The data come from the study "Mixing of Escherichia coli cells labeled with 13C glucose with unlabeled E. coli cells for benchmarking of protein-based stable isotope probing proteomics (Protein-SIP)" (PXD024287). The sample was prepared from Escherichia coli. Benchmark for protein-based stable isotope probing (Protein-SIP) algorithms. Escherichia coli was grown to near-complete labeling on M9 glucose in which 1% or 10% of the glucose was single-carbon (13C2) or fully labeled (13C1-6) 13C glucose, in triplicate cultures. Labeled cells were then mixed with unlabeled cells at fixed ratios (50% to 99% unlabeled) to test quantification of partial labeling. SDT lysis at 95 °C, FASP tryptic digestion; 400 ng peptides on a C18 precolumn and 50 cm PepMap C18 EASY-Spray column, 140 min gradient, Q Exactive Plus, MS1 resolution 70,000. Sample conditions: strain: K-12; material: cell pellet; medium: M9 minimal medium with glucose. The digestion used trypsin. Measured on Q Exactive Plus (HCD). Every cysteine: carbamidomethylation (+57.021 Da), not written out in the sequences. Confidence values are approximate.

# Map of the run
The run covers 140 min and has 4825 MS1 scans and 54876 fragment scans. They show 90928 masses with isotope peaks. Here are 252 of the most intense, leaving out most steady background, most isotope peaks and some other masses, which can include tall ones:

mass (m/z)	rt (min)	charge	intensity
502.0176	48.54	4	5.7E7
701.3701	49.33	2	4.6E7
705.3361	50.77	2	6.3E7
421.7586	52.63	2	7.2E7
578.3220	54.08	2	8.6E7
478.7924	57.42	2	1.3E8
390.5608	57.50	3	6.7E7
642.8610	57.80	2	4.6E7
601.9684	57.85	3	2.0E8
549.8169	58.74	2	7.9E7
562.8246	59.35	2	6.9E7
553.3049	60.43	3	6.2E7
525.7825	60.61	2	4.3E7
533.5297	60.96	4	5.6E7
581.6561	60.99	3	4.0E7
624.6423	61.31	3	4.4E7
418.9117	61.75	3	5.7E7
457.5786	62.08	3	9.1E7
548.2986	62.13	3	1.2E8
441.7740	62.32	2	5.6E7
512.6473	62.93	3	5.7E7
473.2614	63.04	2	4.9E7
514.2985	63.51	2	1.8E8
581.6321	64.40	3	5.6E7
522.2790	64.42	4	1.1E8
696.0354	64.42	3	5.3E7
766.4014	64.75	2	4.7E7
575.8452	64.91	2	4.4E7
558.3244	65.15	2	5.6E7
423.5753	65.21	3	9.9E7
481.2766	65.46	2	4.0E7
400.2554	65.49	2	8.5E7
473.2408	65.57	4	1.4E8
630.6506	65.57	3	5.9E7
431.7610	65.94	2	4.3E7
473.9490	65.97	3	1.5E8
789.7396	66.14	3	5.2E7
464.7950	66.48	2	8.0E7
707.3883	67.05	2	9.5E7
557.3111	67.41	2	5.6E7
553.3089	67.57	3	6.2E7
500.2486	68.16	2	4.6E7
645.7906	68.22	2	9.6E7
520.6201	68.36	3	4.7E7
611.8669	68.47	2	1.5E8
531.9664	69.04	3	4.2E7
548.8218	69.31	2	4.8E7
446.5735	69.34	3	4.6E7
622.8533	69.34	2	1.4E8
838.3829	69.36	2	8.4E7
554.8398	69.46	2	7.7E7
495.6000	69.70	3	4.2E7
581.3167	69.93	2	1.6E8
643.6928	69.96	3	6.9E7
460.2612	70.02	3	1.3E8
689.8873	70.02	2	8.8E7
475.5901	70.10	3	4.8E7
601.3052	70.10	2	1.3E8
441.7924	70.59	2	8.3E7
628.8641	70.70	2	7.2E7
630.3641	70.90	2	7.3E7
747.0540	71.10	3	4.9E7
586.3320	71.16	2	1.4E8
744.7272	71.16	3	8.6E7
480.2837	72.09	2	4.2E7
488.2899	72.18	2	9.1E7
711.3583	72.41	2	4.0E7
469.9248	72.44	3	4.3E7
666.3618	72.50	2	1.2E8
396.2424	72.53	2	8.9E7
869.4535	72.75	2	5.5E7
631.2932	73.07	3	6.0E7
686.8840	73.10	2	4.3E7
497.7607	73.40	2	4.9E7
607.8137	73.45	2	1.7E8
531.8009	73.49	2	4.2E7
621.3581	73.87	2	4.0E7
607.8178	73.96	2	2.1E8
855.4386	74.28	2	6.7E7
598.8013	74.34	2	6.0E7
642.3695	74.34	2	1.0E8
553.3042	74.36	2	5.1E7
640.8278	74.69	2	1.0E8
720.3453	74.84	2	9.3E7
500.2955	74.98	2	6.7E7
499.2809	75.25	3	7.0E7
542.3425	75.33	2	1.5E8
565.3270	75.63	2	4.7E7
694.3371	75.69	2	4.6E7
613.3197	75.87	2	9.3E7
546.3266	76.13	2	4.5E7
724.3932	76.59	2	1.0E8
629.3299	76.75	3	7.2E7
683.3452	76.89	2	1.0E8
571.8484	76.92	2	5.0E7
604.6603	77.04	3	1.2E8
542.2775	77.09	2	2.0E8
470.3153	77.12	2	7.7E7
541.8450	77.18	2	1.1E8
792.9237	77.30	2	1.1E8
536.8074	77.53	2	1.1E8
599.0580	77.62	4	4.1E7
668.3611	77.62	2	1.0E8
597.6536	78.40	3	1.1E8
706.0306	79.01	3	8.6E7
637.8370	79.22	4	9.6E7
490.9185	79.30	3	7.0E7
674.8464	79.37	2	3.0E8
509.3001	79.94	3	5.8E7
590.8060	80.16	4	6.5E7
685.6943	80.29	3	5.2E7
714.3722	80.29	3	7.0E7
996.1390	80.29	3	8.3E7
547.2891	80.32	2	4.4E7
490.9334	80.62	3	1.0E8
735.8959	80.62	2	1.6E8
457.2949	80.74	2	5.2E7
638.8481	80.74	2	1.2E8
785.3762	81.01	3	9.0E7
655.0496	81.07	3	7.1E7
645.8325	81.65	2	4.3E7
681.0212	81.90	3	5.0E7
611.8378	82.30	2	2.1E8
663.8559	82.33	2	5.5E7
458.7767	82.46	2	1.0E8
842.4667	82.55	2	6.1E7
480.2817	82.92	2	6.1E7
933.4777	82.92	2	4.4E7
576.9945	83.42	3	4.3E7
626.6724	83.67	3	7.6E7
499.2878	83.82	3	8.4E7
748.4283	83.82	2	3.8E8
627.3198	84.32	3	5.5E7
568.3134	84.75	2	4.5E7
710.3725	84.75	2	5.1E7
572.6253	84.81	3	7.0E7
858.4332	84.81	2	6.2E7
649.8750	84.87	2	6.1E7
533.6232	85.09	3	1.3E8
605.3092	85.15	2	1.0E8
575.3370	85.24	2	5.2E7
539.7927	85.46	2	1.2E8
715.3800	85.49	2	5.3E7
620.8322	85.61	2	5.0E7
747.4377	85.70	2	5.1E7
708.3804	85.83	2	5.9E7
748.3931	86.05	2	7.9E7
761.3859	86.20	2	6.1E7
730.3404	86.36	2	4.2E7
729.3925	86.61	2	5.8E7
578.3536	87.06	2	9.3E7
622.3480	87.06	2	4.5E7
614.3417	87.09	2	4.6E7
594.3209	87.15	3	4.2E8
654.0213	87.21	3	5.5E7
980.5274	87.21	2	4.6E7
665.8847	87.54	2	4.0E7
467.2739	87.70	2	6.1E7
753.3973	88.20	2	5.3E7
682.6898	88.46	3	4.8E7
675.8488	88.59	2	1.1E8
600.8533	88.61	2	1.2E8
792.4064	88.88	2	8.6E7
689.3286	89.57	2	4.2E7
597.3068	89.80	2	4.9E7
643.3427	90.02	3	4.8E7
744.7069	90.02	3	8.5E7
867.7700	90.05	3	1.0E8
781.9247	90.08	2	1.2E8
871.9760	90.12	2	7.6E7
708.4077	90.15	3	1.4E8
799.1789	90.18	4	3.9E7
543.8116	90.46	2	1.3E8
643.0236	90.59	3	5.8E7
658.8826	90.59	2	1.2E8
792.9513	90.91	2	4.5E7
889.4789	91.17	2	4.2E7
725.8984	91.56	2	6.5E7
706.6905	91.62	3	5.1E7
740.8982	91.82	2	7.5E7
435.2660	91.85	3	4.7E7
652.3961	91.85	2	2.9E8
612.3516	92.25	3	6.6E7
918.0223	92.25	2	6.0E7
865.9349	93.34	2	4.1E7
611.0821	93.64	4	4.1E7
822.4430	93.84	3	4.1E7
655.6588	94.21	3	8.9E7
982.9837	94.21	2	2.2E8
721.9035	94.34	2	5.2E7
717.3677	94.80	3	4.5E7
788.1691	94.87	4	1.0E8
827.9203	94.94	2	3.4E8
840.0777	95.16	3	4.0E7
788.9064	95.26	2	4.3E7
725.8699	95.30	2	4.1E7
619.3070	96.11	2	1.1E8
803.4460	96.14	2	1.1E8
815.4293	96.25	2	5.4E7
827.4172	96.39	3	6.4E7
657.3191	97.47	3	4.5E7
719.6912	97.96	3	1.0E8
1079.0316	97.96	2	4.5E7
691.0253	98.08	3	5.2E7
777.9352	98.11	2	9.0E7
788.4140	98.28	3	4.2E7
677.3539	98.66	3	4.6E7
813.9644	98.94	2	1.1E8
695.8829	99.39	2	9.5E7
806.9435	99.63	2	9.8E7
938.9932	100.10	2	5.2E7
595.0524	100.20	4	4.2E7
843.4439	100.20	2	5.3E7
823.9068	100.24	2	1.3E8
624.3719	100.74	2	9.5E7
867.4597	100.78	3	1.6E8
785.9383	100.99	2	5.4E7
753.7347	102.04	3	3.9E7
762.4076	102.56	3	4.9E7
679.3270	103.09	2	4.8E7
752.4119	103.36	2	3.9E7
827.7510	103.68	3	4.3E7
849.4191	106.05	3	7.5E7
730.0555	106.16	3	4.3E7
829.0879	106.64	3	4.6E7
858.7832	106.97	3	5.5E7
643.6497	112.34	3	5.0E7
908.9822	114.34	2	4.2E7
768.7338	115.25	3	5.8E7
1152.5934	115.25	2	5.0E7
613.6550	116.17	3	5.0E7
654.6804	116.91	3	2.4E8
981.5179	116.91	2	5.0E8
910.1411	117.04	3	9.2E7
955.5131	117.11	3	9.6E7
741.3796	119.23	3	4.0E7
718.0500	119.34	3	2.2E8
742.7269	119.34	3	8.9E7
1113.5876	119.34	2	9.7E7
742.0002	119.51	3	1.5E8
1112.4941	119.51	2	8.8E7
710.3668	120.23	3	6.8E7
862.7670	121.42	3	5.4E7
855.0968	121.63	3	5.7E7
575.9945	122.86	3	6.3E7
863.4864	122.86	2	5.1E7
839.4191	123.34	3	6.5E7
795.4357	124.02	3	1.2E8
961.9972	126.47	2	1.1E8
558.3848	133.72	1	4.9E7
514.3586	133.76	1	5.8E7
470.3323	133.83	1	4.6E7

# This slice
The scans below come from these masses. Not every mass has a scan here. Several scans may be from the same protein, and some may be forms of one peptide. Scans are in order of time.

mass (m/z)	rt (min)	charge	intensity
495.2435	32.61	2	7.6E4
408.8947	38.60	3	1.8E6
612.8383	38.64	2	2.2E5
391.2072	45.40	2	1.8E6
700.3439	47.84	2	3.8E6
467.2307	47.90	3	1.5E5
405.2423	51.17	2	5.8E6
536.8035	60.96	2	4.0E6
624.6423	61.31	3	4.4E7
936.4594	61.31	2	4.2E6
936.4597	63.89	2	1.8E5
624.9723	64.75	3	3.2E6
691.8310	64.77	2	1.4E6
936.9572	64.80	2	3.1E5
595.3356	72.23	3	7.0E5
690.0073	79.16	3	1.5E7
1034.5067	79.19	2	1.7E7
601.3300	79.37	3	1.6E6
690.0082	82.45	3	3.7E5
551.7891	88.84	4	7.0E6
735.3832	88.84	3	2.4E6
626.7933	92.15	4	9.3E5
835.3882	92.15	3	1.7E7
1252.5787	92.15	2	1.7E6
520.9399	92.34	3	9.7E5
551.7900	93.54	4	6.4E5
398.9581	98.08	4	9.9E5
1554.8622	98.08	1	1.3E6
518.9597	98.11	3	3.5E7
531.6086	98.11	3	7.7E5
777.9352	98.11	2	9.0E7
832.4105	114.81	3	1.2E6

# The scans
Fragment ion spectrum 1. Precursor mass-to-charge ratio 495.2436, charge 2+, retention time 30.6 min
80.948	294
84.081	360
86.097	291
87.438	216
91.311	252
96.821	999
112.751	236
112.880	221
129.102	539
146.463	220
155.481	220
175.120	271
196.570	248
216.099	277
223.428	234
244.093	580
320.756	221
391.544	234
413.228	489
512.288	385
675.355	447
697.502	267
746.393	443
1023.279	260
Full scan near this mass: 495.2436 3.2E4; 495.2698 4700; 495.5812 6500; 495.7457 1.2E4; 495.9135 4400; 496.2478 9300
Likeliest peptide: NEAYVTHR
Conf.: 99%
Protein: Uncharacterized protein YncE (yncE, P76116)
Fragment ions:
b2 244.09
y3 413.23
y5 675.36
y6 746.39
y4 512.29
a2 216.10
y1 175.12

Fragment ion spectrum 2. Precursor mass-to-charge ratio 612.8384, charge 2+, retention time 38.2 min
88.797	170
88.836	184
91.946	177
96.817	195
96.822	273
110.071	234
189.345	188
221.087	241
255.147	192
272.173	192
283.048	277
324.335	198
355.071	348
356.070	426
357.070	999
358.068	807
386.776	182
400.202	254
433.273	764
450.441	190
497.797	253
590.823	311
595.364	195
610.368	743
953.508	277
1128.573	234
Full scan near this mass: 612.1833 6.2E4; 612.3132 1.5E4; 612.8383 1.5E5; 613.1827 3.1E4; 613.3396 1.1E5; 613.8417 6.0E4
Likeliest peptide: TEEVRPLQPR
Conf.: 90%
Protein: Uncharacterized protein YncE (yncE, P76116)
Fragment ions:
y7 2+ 433.27
y5 610.37
b8 953.51
y8 2+ 497.80
y2 272.17
y2-NH3 255.15

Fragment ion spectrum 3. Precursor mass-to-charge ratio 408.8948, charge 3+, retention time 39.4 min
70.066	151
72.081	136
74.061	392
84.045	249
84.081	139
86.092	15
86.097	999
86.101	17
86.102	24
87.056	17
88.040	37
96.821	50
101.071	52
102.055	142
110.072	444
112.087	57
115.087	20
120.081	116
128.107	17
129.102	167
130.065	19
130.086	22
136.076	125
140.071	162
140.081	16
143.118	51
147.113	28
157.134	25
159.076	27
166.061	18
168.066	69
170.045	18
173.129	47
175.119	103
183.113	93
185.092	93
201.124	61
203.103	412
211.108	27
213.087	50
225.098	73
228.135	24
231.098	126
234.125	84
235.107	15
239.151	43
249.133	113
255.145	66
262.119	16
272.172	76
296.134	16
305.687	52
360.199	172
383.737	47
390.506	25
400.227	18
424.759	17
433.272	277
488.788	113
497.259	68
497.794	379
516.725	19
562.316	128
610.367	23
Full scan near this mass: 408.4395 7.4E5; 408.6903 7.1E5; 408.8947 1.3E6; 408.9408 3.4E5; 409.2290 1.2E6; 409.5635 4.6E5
The same neutral mass as scan 2, in a different charge state. Shared peaks include that scan's y2, y5, y7 2+ and y8 2+.
Likeliest peptide: TEEVRPLQPR
Conf.: 99%
Protein: Uncharacterized protein YncE (yncE, P76116)
Fragment ions:
imm L/I 86.10
a2 203.10
a1 74.06
y8 2+ 497.79
y7 2+ 433.27
imm E-H2O 84.05
imm P 70.07
imm E 102.06
imm V 72.08
y9 2+ 562.32
b2 231.10
y8-H2O 2+ 488.79
y1 175.12
y2 272.17
y2-NH3 255.15
imm R-NH3 112.09
y5 2+ 305.69
imm Q 101.07
b2-H2O 213.09
y6 2+ 383.74
y5 610.37
y3 400.23
y7-NH3 2+ 424.76

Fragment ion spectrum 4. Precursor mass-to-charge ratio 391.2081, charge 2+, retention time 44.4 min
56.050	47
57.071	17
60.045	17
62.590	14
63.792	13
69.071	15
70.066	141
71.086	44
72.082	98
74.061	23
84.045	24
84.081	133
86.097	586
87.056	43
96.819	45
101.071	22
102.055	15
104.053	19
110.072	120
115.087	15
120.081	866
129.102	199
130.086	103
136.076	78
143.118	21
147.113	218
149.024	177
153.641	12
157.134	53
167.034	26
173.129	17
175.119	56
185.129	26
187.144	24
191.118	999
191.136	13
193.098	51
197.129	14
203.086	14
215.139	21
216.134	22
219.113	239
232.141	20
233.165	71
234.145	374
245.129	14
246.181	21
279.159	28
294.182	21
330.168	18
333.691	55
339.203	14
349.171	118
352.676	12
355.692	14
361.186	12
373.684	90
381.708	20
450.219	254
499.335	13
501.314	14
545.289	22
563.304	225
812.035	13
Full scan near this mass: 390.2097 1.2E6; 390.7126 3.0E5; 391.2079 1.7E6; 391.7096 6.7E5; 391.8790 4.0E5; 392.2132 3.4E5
Likeliest peptide: AFITDSK
Conf.: 99%
Protein: Uncharacterized protein YncE (yncE, P76116)
Fragment ions:
a2 191.12
imm F 120.08
imm L/I 86.10
y2 234.15
y4 450.22
b2 219.11
y5 563.30
y1 147.11
y1-H2O 129.10
imm K-NH3 84.08
y3 349.17
y1-NH3 130.09
IT-CO internal 187.14
imm T 74.06
y5-H2O 545.29
y2-H2O 216.13
IT internal 215.14
ITD internal 330.17
imm S 60.05
IT-H2O internal 197.13
y6 2+ 355.69

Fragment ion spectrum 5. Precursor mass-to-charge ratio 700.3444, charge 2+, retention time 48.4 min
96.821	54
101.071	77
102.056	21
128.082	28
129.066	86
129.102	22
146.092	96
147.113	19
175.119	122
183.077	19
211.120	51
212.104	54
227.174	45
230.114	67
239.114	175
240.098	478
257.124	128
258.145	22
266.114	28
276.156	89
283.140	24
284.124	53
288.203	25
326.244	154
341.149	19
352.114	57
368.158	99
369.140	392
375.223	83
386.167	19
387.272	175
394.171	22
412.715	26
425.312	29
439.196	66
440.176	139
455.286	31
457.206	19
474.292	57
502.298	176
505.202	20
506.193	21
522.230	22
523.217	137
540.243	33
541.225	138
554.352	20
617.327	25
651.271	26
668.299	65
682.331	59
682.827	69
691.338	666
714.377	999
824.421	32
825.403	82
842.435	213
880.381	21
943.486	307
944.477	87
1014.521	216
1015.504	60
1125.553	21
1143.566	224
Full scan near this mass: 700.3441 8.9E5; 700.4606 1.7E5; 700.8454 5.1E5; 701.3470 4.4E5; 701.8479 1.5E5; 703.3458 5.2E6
Likeliest peptide: QQEATQPDDVIR
Conf.: 99%
Protein: Uncharacterized protein YncE (yncE, P76116)
Fragment ions:
y6 714.38
prec-H2O 2+ 691.34
b2-NH3 240.10
b3-NH3 369.14
y8 943.49
y10 1143.57
y9 1014.52
y7 842.44
y4 502.30
b2-H2O 239.11
y3 387.27
b4-NH3 440.18
b5-NH3 541.23
b2 257.12
y1 175.12
b3-H2O 368.16
y7-NH3 825.40
a1 101.07
TQ internal 230.11
b4-H2O 439.20
b6-H2O 668.30
TQ-H2O internal 212.10
b5-H2O 540.24
y7-H2O 824.42
y7-H2O 2+ 412.72
y2 288.20
y5 617.33
y10-H2O 1125.55
imm E 102.06
b8-H2O 880.38
b3 386.17
QPD internal 341.15
b4 457.21

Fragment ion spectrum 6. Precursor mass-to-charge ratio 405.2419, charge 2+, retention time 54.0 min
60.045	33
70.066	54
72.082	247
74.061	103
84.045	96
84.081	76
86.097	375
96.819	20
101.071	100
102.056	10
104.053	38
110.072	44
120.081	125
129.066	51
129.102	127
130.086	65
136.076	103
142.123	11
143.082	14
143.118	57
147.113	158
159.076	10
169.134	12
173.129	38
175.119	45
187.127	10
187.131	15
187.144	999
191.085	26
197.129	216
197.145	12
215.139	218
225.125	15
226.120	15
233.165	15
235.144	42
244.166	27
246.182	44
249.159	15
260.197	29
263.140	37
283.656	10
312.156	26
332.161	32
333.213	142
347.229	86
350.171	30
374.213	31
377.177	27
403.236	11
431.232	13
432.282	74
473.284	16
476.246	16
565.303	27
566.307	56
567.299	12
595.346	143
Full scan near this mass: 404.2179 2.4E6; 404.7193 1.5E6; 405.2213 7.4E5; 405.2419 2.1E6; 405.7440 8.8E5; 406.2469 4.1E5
Likeliest peptide: TLYVSVK
Conf.: 99%
Protein: Uncharacterized protein YncE (yncE, P76116)
Fragment ions:
a2 187.14
imm L/I 86.10
imm V 72.08
b2 215.14
b2-H2O 197.13
y1 147.11
y5 595.35
y3 333.21
y1-H2O 129.10
a1 74.06
imm Y 136.08
imm K-NH3 84.08
y4 432.28
y1-NH3 130.09
y2 246.18
YV-CO internal 235.14
YV internal 263.14
imm S 60.05
YVS-H2O internal 332.16
YVS internal 350.17

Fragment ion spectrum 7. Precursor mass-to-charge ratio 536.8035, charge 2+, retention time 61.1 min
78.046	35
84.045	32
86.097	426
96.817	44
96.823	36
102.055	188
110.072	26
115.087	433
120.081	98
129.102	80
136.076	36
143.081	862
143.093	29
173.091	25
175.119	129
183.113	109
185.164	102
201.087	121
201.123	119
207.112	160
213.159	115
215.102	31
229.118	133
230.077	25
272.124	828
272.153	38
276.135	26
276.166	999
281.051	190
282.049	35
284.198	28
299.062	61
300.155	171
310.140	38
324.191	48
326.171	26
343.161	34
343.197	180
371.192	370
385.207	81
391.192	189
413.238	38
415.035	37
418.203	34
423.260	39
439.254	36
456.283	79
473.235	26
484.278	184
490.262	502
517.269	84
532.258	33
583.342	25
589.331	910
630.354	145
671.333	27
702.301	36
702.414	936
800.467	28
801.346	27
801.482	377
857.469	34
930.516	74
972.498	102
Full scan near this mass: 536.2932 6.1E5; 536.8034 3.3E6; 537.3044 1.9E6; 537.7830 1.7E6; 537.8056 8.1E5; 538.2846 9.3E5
Likeliest peptide: AAEVLVVDTR
Conf.: 99%
Protein: Uncharacterized protein YncE (yncE, P76116)
Fragment ions:
y2 276.17
y6 702.41
y5 589.33
b2 143.08
b3 272.12
y4 490.26
a2 115.09
imm L/I 86.10
y7 801.48
b4 371.19
y3 391.19
imm E 102.06
b5 484.28
y6-NH3 2+ 343.20
AEV internal 300.16
EV internal 229.12
y1 175.12
AE internal 201.09
EV-CO internal 201.12
VL internal 213.16
VL-CO internal 185.16
a5 456.28
y8 930.52
AEVL internal 413.24
imm E-H2O 84.05
VD internal 215.10
y4-NH3 473.24
b6 583.34
AE-CO internal 173.09

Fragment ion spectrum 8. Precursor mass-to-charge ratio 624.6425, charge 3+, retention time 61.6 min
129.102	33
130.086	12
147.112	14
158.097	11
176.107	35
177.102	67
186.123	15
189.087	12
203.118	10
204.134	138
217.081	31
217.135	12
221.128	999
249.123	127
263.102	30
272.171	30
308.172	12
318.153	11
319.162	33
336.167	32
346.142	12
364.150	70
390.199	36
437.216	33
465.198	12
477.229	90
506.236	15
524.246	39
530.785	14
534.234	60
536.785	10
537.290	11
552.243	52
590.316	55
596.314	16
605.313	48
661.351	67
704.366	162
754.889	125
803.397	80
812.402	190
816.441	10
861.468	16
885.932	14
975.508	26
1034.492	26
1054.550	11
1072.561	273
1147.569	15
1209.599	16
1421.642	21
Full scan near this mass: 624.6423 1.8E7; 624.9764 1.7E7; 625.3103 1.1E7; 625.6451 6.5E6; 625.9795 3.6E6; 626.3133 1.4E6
Likeliest peptide: TFDTPTHPNSLALSADGK
Conf.: 99%
Protein: Uncharacterized protein YncE (yncE, P76116)
Fragment ions:
a2 221.13
y11 1072.56
y16 2+ 812.40
y14 2+ 704.37
y2 204.13
b2 249.12
y15 2+ 754.89
y5 477.23
y16-H2O 2+ 803.40
b3 364.15
y7 661.35
y6 590.32
y12 2+ 605.31
y4 390.20
y1-H2O 129.10
y3 319.16
TPTH internal 437.22
PTH internal 336.17
DT internal 217.08
FD internal 263.10
y10 975.51
y12-H2O 2+ 596.31
y9 861.47
y2-H2O 186.12
y1 147.11
y17 2+ 885.93
DT-CO internal 189.09
b4 465.20
b3-H2O 346.14
y1-NH3 130.09
y11-H2O 1054.55
y11 2+ iso1 537.29
y11 2+ 536.79

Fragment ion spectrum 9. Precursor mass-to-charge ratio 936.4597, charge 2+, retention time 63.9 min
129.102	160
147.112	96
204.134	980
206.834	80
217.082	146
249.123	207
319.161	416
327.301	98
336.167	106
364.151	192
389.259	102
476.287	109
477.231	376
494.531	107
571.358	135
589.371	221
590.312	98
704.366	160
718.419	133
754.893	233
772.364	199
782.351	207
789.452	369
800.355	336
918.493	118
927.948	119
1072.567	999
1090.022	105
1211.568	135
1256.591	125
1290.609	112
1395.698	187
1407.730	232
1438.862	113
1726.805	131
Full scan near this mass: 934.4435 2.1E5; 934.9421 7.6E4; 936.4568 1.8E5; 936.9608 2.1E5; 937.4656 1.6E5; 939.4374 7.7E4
The same neutral mass as scan 8, in a different charge state, but 2 min later. The peaks in common include that scan's y1, y2, y3, y5, y6, y11, y14 2+ and y15 2+.
Likeliest peptide: TFDTPTHPNSLALSADGK
Conf.: 99%
Protein: Uncharacterized protein YncE (yncE, P76116)
Fragment ions:
y11 1072.57
y2 204.13
y3 319.16
y5 477.23
b7 800.36
y15 2+ 754.89
y14 1407.73
b7-H2O 782.35
b2 249.12
a7 772.36
b3 364.15
b13 1395.70
y14 2+ 704.37
y1-H2O 129.10
DT internal 217.08
b11 1211.57
prec-NH3 2+ 927.95
PTH internal 336.17
y6 590.31
y1 147.11

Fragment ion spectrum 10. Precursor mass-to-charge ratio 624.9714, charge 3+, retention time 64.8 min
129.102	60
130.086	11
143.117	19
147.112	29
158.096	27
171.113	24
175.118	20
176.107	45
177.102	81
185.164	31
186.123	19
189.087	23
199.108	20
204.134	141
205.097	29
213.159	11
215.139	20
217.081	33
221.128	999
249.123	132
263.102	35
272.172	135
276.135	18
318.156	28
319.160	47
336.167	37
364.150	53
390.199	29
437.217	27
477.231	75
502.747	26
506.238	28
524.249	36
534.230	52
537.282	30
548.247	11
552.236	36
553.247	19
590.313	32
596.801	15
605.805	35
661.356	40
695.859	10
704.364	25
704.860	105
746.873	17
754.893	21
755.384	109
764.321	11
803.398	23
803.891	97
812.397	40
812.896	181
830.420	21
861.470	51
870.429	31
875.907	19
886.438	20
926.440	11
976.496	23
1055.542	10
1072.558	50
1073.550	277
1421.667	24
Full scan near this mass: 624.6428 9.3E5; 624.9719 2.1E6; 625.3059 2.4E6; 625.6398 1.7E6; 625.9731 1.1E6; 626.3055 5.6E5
Compared with scan 8, the neutral mass is about 0.99 Da heavier. The peaks in common include scan 8's y1, y2, y3, y4, y5, y6, y7 and y9. Moved by the same mass, divided by the ion's charge: that scan's y10 to 976.50, y11 to 1073.55, y11 2+ to 537.28, y12 2+ to 605.81, y14 2+ to 704.86.
Likeliest peptide: TFDTPTHPN[+0.9840]SLALSADGK
Conf.: 99%
Protein: Uncharacterized protein YncE (yncE, P76116)
Fragment ions:
a2 221.13
y11 1073.55
y16 2+ 812.90
y2 204.13
b2 249.12
y15 2+ 755.38
y14 2+ 704.86
y16-H2O 2+ 803.89
y5 477.23
y1-H2O 129.10
b3 364.15
y9 861.47
y3 319.16
y7 661.36
PTH internal 336.17
FD internal 263.10
y12 2+ 605.81
DT internal 217.08
y6 590.31
y11 2+ 537.28
y1 147.11
y4 390.20
PTH-H2O internal 318.16
TPTH internal 437.22
TP-CO internal 171.11
DT-CO internal 189.09
y10 976.50
TP internal 199.11
y17 2+ 886.44
y2-H2O 186.12
y15-NH3 2+ 746.87
y12-H2O 2+ 596.80
y1-NH3 130.09
PTHPN[+0.9840] internal 548.25
y11-H2O 1055.54
y14-H2O 2+ 695.86

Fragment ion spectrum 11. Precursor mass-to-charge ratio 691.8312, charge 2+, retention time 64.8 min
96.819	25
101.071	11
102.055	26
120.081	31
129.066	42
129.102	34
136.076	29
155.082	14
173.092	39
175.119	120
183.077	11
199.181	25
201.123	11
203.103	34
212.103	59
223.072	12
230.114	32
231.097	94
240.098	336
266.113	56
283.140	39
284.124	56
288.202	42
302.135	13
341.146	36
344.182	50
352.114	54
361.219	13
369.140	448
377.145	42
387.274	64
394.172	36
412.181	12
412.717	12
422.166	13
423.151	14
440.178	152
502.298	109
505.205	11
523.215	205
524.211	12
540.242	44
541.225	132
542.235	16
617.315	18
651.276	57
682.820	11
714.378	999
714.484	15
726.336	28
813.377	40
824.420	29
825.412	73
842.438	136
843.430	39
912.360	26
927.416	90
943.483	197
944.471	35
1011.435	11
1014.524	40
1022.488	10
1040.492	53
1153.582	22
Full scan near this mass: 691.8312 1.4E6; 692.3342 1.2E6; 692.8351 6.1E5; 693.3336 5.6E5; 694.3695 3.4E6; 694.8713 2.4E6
Against scan 5, the neutral mass is about 17.03 Da lighter. The peaks in common include scan 5's y1, y2, y3, y4, y6, y7, y8 and y9. Shifted by that mass: that scan's b2 to 240.10, b3 to 369.14, b4 to 440.18.
Likeliest peptide: [-17.0265]-QQEATQPDDVIR
Conf.: 99%
Protein: Uncharacterized protein YncE (yncE, P76116)
Fragment ions:
y6 714.38
b3 369.14
b2 240.10
b5-H2O 523.22
y8 943.48
b4 440.18
y7 842.44
b5 541.23
y1 175.12
y4 502.30
y7-NH3 825.41
y3 387.27
a2 212.10
b6-H2O 651.28
EAT-H2O internal 284.12
b3-NH3 352.11
y2 288.20
y9 1014.52
AT internal 173.09
a3 341.15
TQ internal 230.11
y7-H2O 824.42
imm E 102.06
b4-NH3 423.15
AT-H2O internal 155.08
EAT internal 302.14
b4-H2O 422.17
b2-NH3 223.07
a4 412.18
y7-H2O 2+ 412.72
imm Q 101.07
prec-H2O 2+ 682.82

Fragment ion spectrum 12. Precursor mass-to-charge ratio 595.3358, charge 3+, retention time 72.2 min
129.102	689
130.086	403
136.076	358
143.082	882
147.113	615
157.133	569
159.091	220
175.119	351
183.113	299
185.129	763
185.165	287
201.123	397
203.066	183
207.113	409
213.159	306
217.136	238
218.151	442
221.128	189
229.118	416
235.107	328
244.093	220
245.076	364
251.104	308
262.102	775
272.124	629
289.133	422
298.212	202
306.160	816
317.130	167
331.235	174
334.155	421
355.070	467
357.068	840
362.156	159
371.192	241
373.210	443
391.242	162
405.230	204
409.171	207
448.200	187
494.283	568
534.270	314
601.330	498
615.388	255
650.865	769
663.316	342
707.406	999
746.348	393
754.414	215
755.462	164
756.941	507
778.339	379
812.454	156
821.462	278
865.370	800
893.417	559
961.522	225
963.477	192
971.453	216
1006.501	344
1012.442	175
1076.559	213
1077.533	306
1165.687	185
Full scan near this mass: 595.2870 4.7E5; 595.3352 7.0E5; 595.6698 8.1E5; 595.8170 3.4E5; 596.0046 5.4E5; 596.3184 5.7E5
Relative to scan 7, the neutral mass is about 711.39 Da heavier. The peaks in common include that scan's b2, b3 and b4.
Likeliest peptide: AAEVLVVDTRN[+0.9840]GNILAK
Conf.: 90%
Protein: Uncharacterized protein YncE (yncE, P76116)
Fragment ions:
y13 2+ 707.41
b2 143.08
y12 2+ 650.87
y1-H2O 129.10
b3 272.12
y1 147.11
y9 2+ 494.28
y14 2+ 756.94
y11 2+ 601.33
y2 218.15
y1-NH3 130.09
y2-NH3 201.12
y15 2+ 821.46
y6 615.39
b4 371.19
ILA internal 298.21
y3 331.24
y15-H2O 2+ 812.45

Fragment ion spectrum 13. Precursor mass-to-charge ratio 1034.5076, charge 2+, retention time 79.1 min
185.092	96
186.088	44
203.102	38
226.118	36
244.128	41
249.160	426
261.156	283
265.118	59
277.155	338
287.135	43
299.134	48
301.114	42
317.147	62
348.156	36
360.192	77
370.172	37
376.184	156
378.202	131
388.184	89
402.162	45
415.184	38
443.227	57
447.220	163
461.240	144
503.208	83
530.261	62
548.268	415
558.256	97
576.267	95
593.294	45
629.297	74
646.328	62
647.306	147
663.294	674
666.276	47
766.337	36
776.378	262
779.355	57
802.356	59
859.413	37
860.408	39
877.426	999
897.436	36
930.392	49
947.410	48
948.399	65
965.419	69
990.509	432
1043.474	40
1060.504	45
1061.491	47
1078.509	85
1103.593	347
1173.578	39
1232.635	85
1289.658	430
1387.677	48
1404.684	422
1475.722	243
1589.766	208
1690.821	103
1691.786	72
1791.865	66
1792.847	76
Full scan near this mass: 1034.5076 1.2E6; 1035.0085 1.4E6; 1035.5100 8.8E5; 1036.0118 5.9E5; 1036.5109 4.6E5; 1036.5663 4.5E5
Likeliest peptide: LYTTNADGELITIDTADNK
Conf.: 99%
Protein: Uncharacterized protein YncE (yncE, P76116)
Fragment ions:
y8 877.43
y6 663.29
y9 990.51
y12 1289.66
a2 249.16
y13 1404.68
y5 548.27
y10 1103.59
b2 277.16
y2 261.16
y7 776.38
y14 1475.72
y15 1589.77
y4 447.22
y3 376.18
b6-NH3 647.31
b4-H2O 461.24
b3 378.20
y16 1690.82
TT-H2O internal 185.09
b5-NH3 576.27
TTNA internal 388.18
y11 1232.64
b10 1078.51
b3-H2O 360.19
b9 965.42
y17 1791.87
b9-NH3 948.40
y5-H2O 530.26
TTN internal 317.15
YT internal 265.12
b7 779.36
TTN-H2O internal 299.13
b9-H2O 947.41
TNAD internal 402.16
b10-H2O 1060.50
b5 593.29
NA internal 186.09
TNA internal 287.14
NAD internal 301.11
y2-NH3 244.13
b11-H2O 1173.58
DGEL internal 415.18
TT internal 203.10
y8-H2O 859.41

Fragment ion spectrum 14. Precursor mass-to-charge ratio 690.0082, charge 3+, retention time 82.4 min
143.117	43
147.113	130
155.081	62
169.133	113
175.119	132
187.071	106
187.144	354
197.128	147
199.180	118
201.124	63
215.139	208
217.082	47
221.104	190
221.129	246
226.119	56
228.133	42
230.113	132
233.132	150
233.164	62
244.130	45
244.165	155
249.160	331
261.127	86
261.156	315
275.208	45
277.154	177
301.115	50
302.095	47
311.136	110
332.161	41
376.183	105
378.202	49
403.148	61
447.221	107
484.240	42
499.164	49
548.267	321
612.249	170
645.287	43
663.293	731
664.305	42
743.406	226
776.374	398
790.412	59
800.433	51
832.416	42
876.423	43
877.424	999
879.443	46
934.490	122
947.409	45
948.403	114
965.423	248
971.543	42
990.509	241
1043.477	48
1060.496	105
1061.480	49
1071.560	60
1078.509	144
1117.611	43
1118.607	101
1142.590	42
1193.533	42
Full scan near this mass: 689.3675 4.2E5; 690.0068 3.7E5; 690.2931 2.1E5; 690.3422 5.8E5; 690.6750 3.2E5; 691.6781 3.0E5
The same neutral mass as scan 13, at another charge, but 3 min later. Recurring here: that scan's y2, y3, y4, y5, y6, y7, y8 and y9.
Likeliest peptide: LYTTNADGELITIDTADNK
Conf.: 99%
Protein: Uncharacterized protein YncE (yncE, P76116)
Fragment ions:
y8 877.42
y6 663.29
y7 776.37
IT-CO internal 187.14
a2 249.16
y5 548.27
y2 261.16
b9 965.42
y9 990.51
IT internal 215.14
b2 277.15
IT-H2O internal 197.13
b10 1078.51
y1 147.11
b9-NH3 948.40
y4 447.22
AD internal 187.07
b10-H2O 1060.50
y3 376.18
DTAD internal 403.15
NAD internal 301.12
b10-NH3 1061.48
b3 378.20
DGE internal 302.10
DT internal 217.08
b9-H2O 947.41
y2-NH3 244.13
y6-H2O 645.29

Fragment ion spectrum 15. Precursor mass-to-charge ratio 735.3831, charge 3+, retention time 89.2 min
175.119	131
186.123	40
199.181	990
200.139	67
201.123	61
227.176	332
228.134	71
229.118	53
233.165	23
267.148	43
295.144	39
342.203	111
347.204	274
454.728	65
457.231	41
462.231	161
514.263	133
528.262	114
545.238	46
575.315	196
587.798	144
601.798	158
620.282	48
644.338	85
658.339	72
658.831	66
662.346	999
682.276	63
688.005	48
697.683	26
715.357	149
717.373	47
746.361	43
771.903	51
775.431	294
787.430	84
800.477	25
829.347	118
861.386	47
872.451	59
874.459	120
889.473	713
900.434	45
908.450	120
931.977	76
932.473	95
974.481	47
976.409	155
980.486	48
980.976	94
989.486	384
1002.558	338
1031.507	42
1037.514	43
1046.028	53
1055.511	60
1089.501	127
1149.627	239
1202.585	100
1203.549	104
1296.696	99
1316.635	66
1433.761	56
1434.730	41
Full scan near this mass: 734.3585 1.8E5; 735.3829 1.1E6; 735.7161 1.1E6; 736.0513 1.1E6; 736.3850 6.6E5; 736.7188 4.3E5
Likeliest peptide: LLDDGKEHFFINISLDTAR
Conf.: 99%
Protein: Uncharacterized protein YncE (yncE, P76116)
Fragment ions:
y6 662.35
a2 199.18
y8 889.47
y17 2+ 989.49
y9 1002.56
b2 227.18
y7 775.43
y3 347.20
y10 1149.63
y5 575.32
y4 462.23
b10 2+ 601.80
b12 2+ 715.36
y1 175.12
b8 908.45
y15 2+ 874.46
b9 2+ 528.26
b3 342.20
b10 1202.59
y11 1296.70
y16 2+ iso1 932.47
y17-NH3 2+ 980.98
y6-H2O 644.34
y16 2+ 931.98
b11 2+ 658.34
IN internal 228.13
IN-CO internal 200.14
b8 2+ 454.73
IS internal 201.12
b9 1055.51
y8-NH3 872.45
y12 1433.76
y18 2+ 1046.03
LD internal 229.12
b13 2+ 771.90
y17-H2O 2+ 980.49
y12 2+ 717.37
b9-H2O 1037.51
FF-CO internal 267.15
b4 457.23
GK internal 186.12
FF internal 295.14

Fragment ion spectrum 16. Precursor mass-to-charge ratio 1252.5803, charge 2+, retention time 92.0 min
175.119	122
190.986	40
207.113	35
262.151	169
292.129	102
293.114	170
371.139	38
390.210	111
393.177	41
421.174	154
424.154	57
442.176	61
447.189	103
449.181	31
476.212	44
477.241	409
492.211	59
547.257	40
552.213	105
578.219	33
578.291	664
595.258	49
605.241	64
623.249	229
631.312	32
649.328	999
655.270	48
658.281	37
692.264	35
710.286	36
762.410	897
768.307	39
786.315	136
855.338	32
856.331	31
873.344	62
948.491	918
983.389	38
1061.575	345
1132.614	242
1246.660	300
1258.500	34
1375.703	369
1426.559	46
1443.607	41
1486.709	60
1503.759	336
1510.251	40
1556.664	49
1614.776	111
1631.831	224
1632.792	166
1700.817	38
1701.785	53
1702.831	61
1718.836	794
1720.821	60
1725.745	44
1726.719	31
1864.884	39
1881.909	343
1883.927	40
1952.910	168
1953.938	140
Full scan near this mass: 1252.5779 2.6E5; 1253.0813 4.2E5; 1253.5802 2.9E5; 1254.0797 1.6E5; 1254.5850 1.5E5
Likeliest peptide: GAYEMAYSQQENALWLATSQSR
Conf.: 99%
Protein: Uncharacterized protein YncE (yncE, P76116)
Fragment ions:
y6 649.33
y8 948.49
y7 762.41
y15 1718.84
y5 578.29
y4 477.24
y12 1375.70
y9 1061.58
y16 1881.91
y13 1503.76
y11 1246.66
y10 1132.61
b6 623.25
y14 1631.83
YE internal 293.11
y2 262.15
b4 421.17
b7 786.32
y1 175.12
y3 390.21
y14-NH3 1614.78
b5 552.21
b3 292.13
b6-H2O 605.24
b8 873.34
YEM internal 424.15
b14 1556.66
a6 595.26
b13-NH3 1426.56
a4 393.18
b7-H2O 768.31
y16-NH3 1864.88
b9-H2O 983.39
b11 1258.50
y6-H2O 631.31
b8-H2O 855.34

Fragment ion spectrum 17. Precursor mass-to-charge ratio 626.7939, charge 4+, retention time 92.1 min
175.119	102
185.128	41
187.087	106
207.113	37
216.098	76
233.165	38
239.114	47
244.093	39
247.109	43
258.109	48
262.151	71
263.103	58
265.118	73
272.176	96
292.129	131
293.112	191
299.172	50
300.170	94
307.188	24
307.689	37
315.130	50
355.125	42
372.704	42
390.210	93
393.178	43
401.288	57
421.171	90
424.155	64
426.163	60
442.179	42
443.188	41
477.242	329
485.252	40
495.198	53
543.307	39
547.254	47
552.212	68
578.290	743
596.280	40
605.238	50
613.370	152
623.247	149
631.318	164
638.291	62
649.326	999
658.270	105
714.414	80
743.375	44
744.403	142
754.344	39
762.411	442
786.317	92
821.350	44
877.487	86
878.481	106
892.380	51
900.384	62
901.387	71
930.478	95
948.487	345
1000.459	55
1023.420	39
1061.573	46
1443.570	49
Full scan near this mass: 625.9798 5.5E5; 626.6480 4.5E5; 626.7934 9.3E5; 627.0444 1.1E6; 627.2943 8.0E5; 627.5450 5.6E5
Same neutral mass as scan 16, at another charge and at about the same time. Recurring here: scan 16's y2, y3, y4, y5, y6, y7, y8 and y9.
Likeliest peptide: GAYEMAYSQQENALWLATSQSR
Conf.: 99%
Protein: Uncharacterized protein YncE (yncE, P76116)
Fragment ions:
y6 649.33
y5 578.29
y7 762.41
y8 948.49
y4 477.24
YE internal 293.11
y6-H2O 631.32
b6 623.25
y7-H2O 744.40
b3 292.13
y1 175.12
LW-CO internal 272.18
y8-H2O 930.48
LW internal 300.17
y3 390.21
b7 786.32
b4 421.17
SQ internal 216.10
YE-CO internal 265.12
y2 262.15
b5 552.21
YEM internal 424.16
ENA internal 315.13
NAL internal 299.17
b6-H2O 605.24
QE internal 258.11
y9 1061.57
y13-H2O 2+ 743.38
a4 393.18
y7-H2O 2+ 372.70
AL internal 185.13
QENA internal 443.19
NALW internal 485.25
EN internal 244.09

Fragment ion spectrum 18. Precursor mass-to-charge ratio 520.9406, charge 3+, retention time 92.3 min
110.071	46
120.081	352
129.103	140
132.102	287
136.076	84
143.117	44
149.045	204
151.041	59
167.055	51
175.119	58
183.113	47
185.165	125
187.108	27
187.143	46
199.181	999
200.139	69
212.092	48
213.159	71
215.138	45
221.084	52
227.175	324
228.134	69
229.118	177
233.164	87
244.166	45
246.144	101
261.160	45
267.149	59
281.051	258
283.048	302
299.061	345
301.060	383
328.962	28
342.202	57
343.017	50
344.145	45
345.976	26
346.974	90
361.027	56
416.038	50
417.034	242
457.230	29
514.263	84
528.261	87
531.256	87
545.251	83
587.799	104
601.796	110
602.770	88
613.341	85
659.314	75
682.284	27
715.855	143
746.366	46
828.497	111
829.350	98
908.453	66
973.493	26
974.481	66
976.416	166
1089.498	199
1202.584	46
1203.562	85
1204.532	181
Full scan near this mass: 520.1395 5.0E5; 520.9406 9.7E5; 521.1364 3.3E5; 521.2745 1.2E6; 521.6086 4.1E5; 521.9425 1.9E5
Relative to scan 15, this peptide measures about 643.33 Da lighter. Recurring here: that scan's b2, b3, b4, b8, b9 2+, b10 and b10 2+. Moved by the same mass: that scan's y7 to 132.10 (y1 here), y8 to 246.14 (y2 here).
Likeliest peptide: LLDDGKEHFFINI
Conf.: 99%
Protein: Uncharacterized protein YncE (yncE, P76116)
Fragment ions:
a2 199.18
imm F 120.08
b2 227.18
y1 132.10
y2-NH3 229.12
y12-NH3 2+ 715.86
b10 2+ 601.80
y2 246.14
b9 2+ 528.26
y11-NH3 2+ 659.31
y2-H2O 228.13
b8 908.45
b3 342.20
b10 1202.58
imm H 110.07
LDD internal 344.15
b4 457.23

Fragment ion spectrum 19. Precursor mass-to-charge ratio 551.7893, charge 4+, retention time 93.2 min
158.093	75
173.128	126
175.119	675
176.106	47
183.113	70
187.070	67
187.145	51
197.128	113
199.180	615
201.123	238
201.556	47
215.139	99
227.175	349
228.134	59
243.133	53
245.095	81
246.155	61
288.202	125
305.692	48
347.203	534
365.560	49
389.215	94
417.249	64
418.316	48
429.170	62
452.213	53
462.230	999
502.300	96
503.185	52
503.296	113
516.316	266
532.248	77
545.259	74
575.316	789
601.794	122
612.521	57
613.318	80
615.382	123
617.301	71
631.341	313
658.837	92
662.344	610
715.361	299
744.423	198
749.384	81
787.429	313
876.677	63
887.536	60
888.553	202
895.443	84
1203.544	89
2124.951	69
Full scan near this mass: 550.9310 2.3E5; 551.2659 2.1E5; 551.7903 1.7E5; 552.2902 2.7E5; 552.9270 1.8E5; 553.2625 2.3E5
The same neutral mass as scan 15, at another charge, but 4 min later. Recurring here: that scan's b2, b10 2+, b12 2+, y1, y3, y4, y5 and y6.
Likeliest peptide: LLDDGKEHFFINISLDTAR
Conf.: 99%
Protein: Uncharacterized protein YncE (yncE, P76116)
Fragment ions:
y4 462.23
y5 575.32
y1 175.12
a2 199.18
y6 662.34
y3 347.20
b2 227.18
b12 2+ 715.36
IS internal 201.12
IS-CO internal 173.13
b10 2+ 601.79
y1-NH3 158.09
IS-H2O internal 183.11
y2 246.16
IN internal 228.13

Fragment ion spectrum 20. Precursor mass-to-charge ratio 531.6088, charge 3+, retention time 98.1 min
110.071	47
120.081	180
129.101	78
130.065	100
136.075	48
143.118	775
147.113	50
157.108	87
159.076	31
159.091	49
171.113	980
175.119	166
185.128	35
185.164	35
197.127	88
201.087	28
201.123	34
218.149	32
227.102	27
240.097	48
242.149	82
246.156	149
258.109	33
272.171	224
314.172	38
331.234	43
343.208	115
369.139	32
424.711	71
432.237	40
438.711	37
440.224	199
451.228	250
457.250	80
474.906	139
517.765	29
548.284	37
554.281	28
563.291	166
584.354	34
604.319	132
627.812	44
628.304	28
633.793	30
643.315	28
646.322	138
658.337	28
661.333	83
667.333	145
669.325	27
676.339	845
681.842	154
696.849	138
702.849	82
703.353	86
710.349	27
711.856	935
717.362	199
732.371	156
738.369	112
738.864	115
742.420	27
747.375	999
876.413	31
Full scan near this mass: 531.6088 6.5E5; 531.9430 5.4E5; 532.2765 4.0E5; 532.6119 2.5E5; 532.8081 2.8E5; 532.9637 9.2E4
Likeliest peptide: VAAPESLAVLFNPAR with a calcium ion in place of two protons (+37.947 Da) (unlocalised)
Conf.: 90%
Protein: Uncharacterized protein YncE (yncE, P76116)
Fragment ions:
y14 2+ 747.38
b2 171.11
y13 2+ 711.86
y12 2+ 676.34
a2 143.12
y12 3+ 451.23
y4-NH3 440.22
imm F 120.08
y1 175.12
y2 246.16
y12-H2O 2+ 667.33
y13 3+ 474.91
y5 604.32
y14-NH3 2+ 738.86
y3 343.21
y14-H2O 2+ 738.37
y1-H2O 157.11
y13-H2O 2+ iso1 703.35
y13-H2O 2+ 702.85
b3 242.15
y4 457.25
y11 2+ 627.81
LA internal 185.13
SL internal 201.12
b9 876.41

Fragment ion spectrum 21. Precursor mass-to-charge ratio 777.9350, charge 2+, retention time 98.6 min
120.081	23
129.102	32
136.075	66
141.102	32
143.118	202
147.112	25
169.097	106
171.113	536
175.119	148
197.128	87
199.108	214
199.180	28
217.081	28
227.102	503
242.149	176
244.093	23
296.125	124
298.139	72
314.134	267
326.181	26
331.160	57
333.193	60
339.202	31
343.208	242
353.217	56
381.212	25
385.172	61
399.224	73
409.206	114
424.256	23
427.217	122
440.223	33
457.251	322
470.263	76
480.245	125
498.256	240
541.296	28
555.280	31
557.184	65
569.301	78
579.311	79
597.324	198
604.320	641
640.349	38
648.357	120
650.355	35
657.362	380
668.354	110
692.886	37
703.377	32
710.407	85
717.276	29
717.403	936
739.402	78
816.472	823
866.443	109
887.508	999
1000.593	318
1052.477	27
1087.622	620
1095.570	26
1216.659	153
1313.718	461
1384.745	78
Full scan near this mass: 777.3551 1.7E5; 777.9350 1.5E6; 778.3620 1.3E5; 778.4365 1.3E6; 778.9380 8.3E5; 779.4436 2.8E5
Relative to scan 20, this peptide measures about 37.95 Da lighter. Recurring here: that scan's b2, b3, y1, y3, y4 and y5. Shifted by that mass, divided by the ion's charge: that scan's y12 2+ to 657.36, y13 2+ to 692.89.
Likeliest peptide: VAAPESLAVLFNPAR
Conf.: 99%
Protein: Uncharacterized protein YncE (yncE, P76116)
Fragment ions:
y8 887.51
y6 717.40
y7 816.47
y5 604.32
y10 1087.62
b2 171.11
PE internal 227.10
y12 1313.72
y12 2+ 657.36
y4 457.25
y9 1000.59
PES internal 314.13
y3 343.21
PESLA internal 498.26
PE-CO internal 199.11
a2 143.12
PESLAV internal 597.32
b3 242.15
y11 1216.66
y1 175.12
PES-H2O internal 296.13
PESL internal 427.22
y12-H2O 2+ 648.36
b7 668.35
AP internal 169.10
b8 739.40
y13 1384.75
APE internal 298.14
APES internal 385.17
y13 2+ 692.89
b7-H2O 650.36
y4-NH3 440.22
AP-CO internal 141.10
b4 339.20
b6 555.28
ES internal 217.08
y3-NH3 326.18
imm F 120.08

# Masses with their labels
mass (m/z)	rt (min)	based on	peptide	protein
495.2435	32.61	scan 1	NEAYVTHR	yncE
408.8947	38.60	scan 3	TEEVRPLQPR	yncE
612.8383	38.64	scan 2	TEEVRPLQPR	yncE
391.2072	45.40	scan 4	AFITDSK	yncE
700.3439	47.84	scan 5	QQEATQPDDVIR	yncE
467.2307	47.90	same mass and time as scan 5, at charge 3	QQEATQPDDVIR	yncE
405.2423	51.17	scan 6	TLYVSVK	yncE
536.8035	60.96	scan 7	AAEVLVVDTR	yncE
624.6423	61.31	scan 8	TFDTPTHPNSLALSADGK	yncE
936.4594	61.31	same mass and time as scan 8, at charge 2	TFDTPTHPNSLALSADGK	yncE
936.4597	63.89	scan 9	TFDTPTHPNSLALSADGK	yncE
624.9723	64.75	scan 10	TFDTPTHPN[+0.9840]SLALSADGK	yncE
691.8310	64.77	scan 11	[-17.0265]-QQEATQPDDVIR	yncE
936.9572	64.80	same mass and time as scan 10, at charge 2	TFDTPTHPN[+0.9840]SLALSADGK	yncE
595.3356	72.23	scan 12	AAEVLVVDTRN[+0.9840]GNILAK	yncE
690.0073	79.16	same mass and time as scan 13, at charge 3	LYTTNADGELITIDTADNK	yncE
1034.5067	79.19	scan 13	LYTTNADGELITIDTADNK	yncE
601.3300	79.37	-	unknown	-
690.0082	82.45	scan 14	LYTTNADGELITIDTADNK	yncE
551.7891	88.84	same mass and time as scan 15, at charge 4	LLDDGKEHFFINISLDTAR	yncE
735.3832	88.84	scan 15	LLDDGKEHFFINISLDTAR	yncE
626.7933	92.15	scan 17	GAYEMAYSQQENALWLATSQSR	yncE
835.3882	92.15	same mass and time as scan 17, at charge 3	GAYEMAYSQQENALWLATSQSR	yncE
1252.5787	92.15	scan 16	GAYEMAYSQQENALWLATSQSR	yncE
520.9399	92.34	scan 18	LLDDGKEHFFINI	yncE
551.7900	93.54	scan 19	LLDDGKEHFFINISLDTAR	yncE
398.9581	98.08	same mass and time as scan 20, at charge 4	VAAPESLAVLFNPAR + a calcium ion in place of two protons (+37.947 Da) (site open)	yncE
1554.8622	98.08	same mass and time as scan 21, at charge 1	VAAPESLAVLFNPAR	yncE
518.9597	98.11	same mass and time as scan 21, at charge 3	VAAPESLAVLFNPAR	yncE
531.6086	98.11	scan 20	VAAPESLAVLFNPAR and a calcium ion in place of two protons (+37.947 Da), position not fixed by the fragments	yncE
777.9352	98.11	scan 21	VAAPESLAVLFNPAR	yncE
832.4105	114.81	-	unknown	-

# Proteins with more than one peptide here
- Scans 1, 2, 3, 4, 5, 6, 7, 8, 9, 10, 11, 12, 13, 14, 15, 16, 17, 18, 19, 20 and 21: 13 peptides of Uncharacterized protein YncE (yncE, P76116). These scans cover residues 42-63, 135-144, 199-217, 224-242, 245-291, 309-333 and 339-350 of its 353 residues.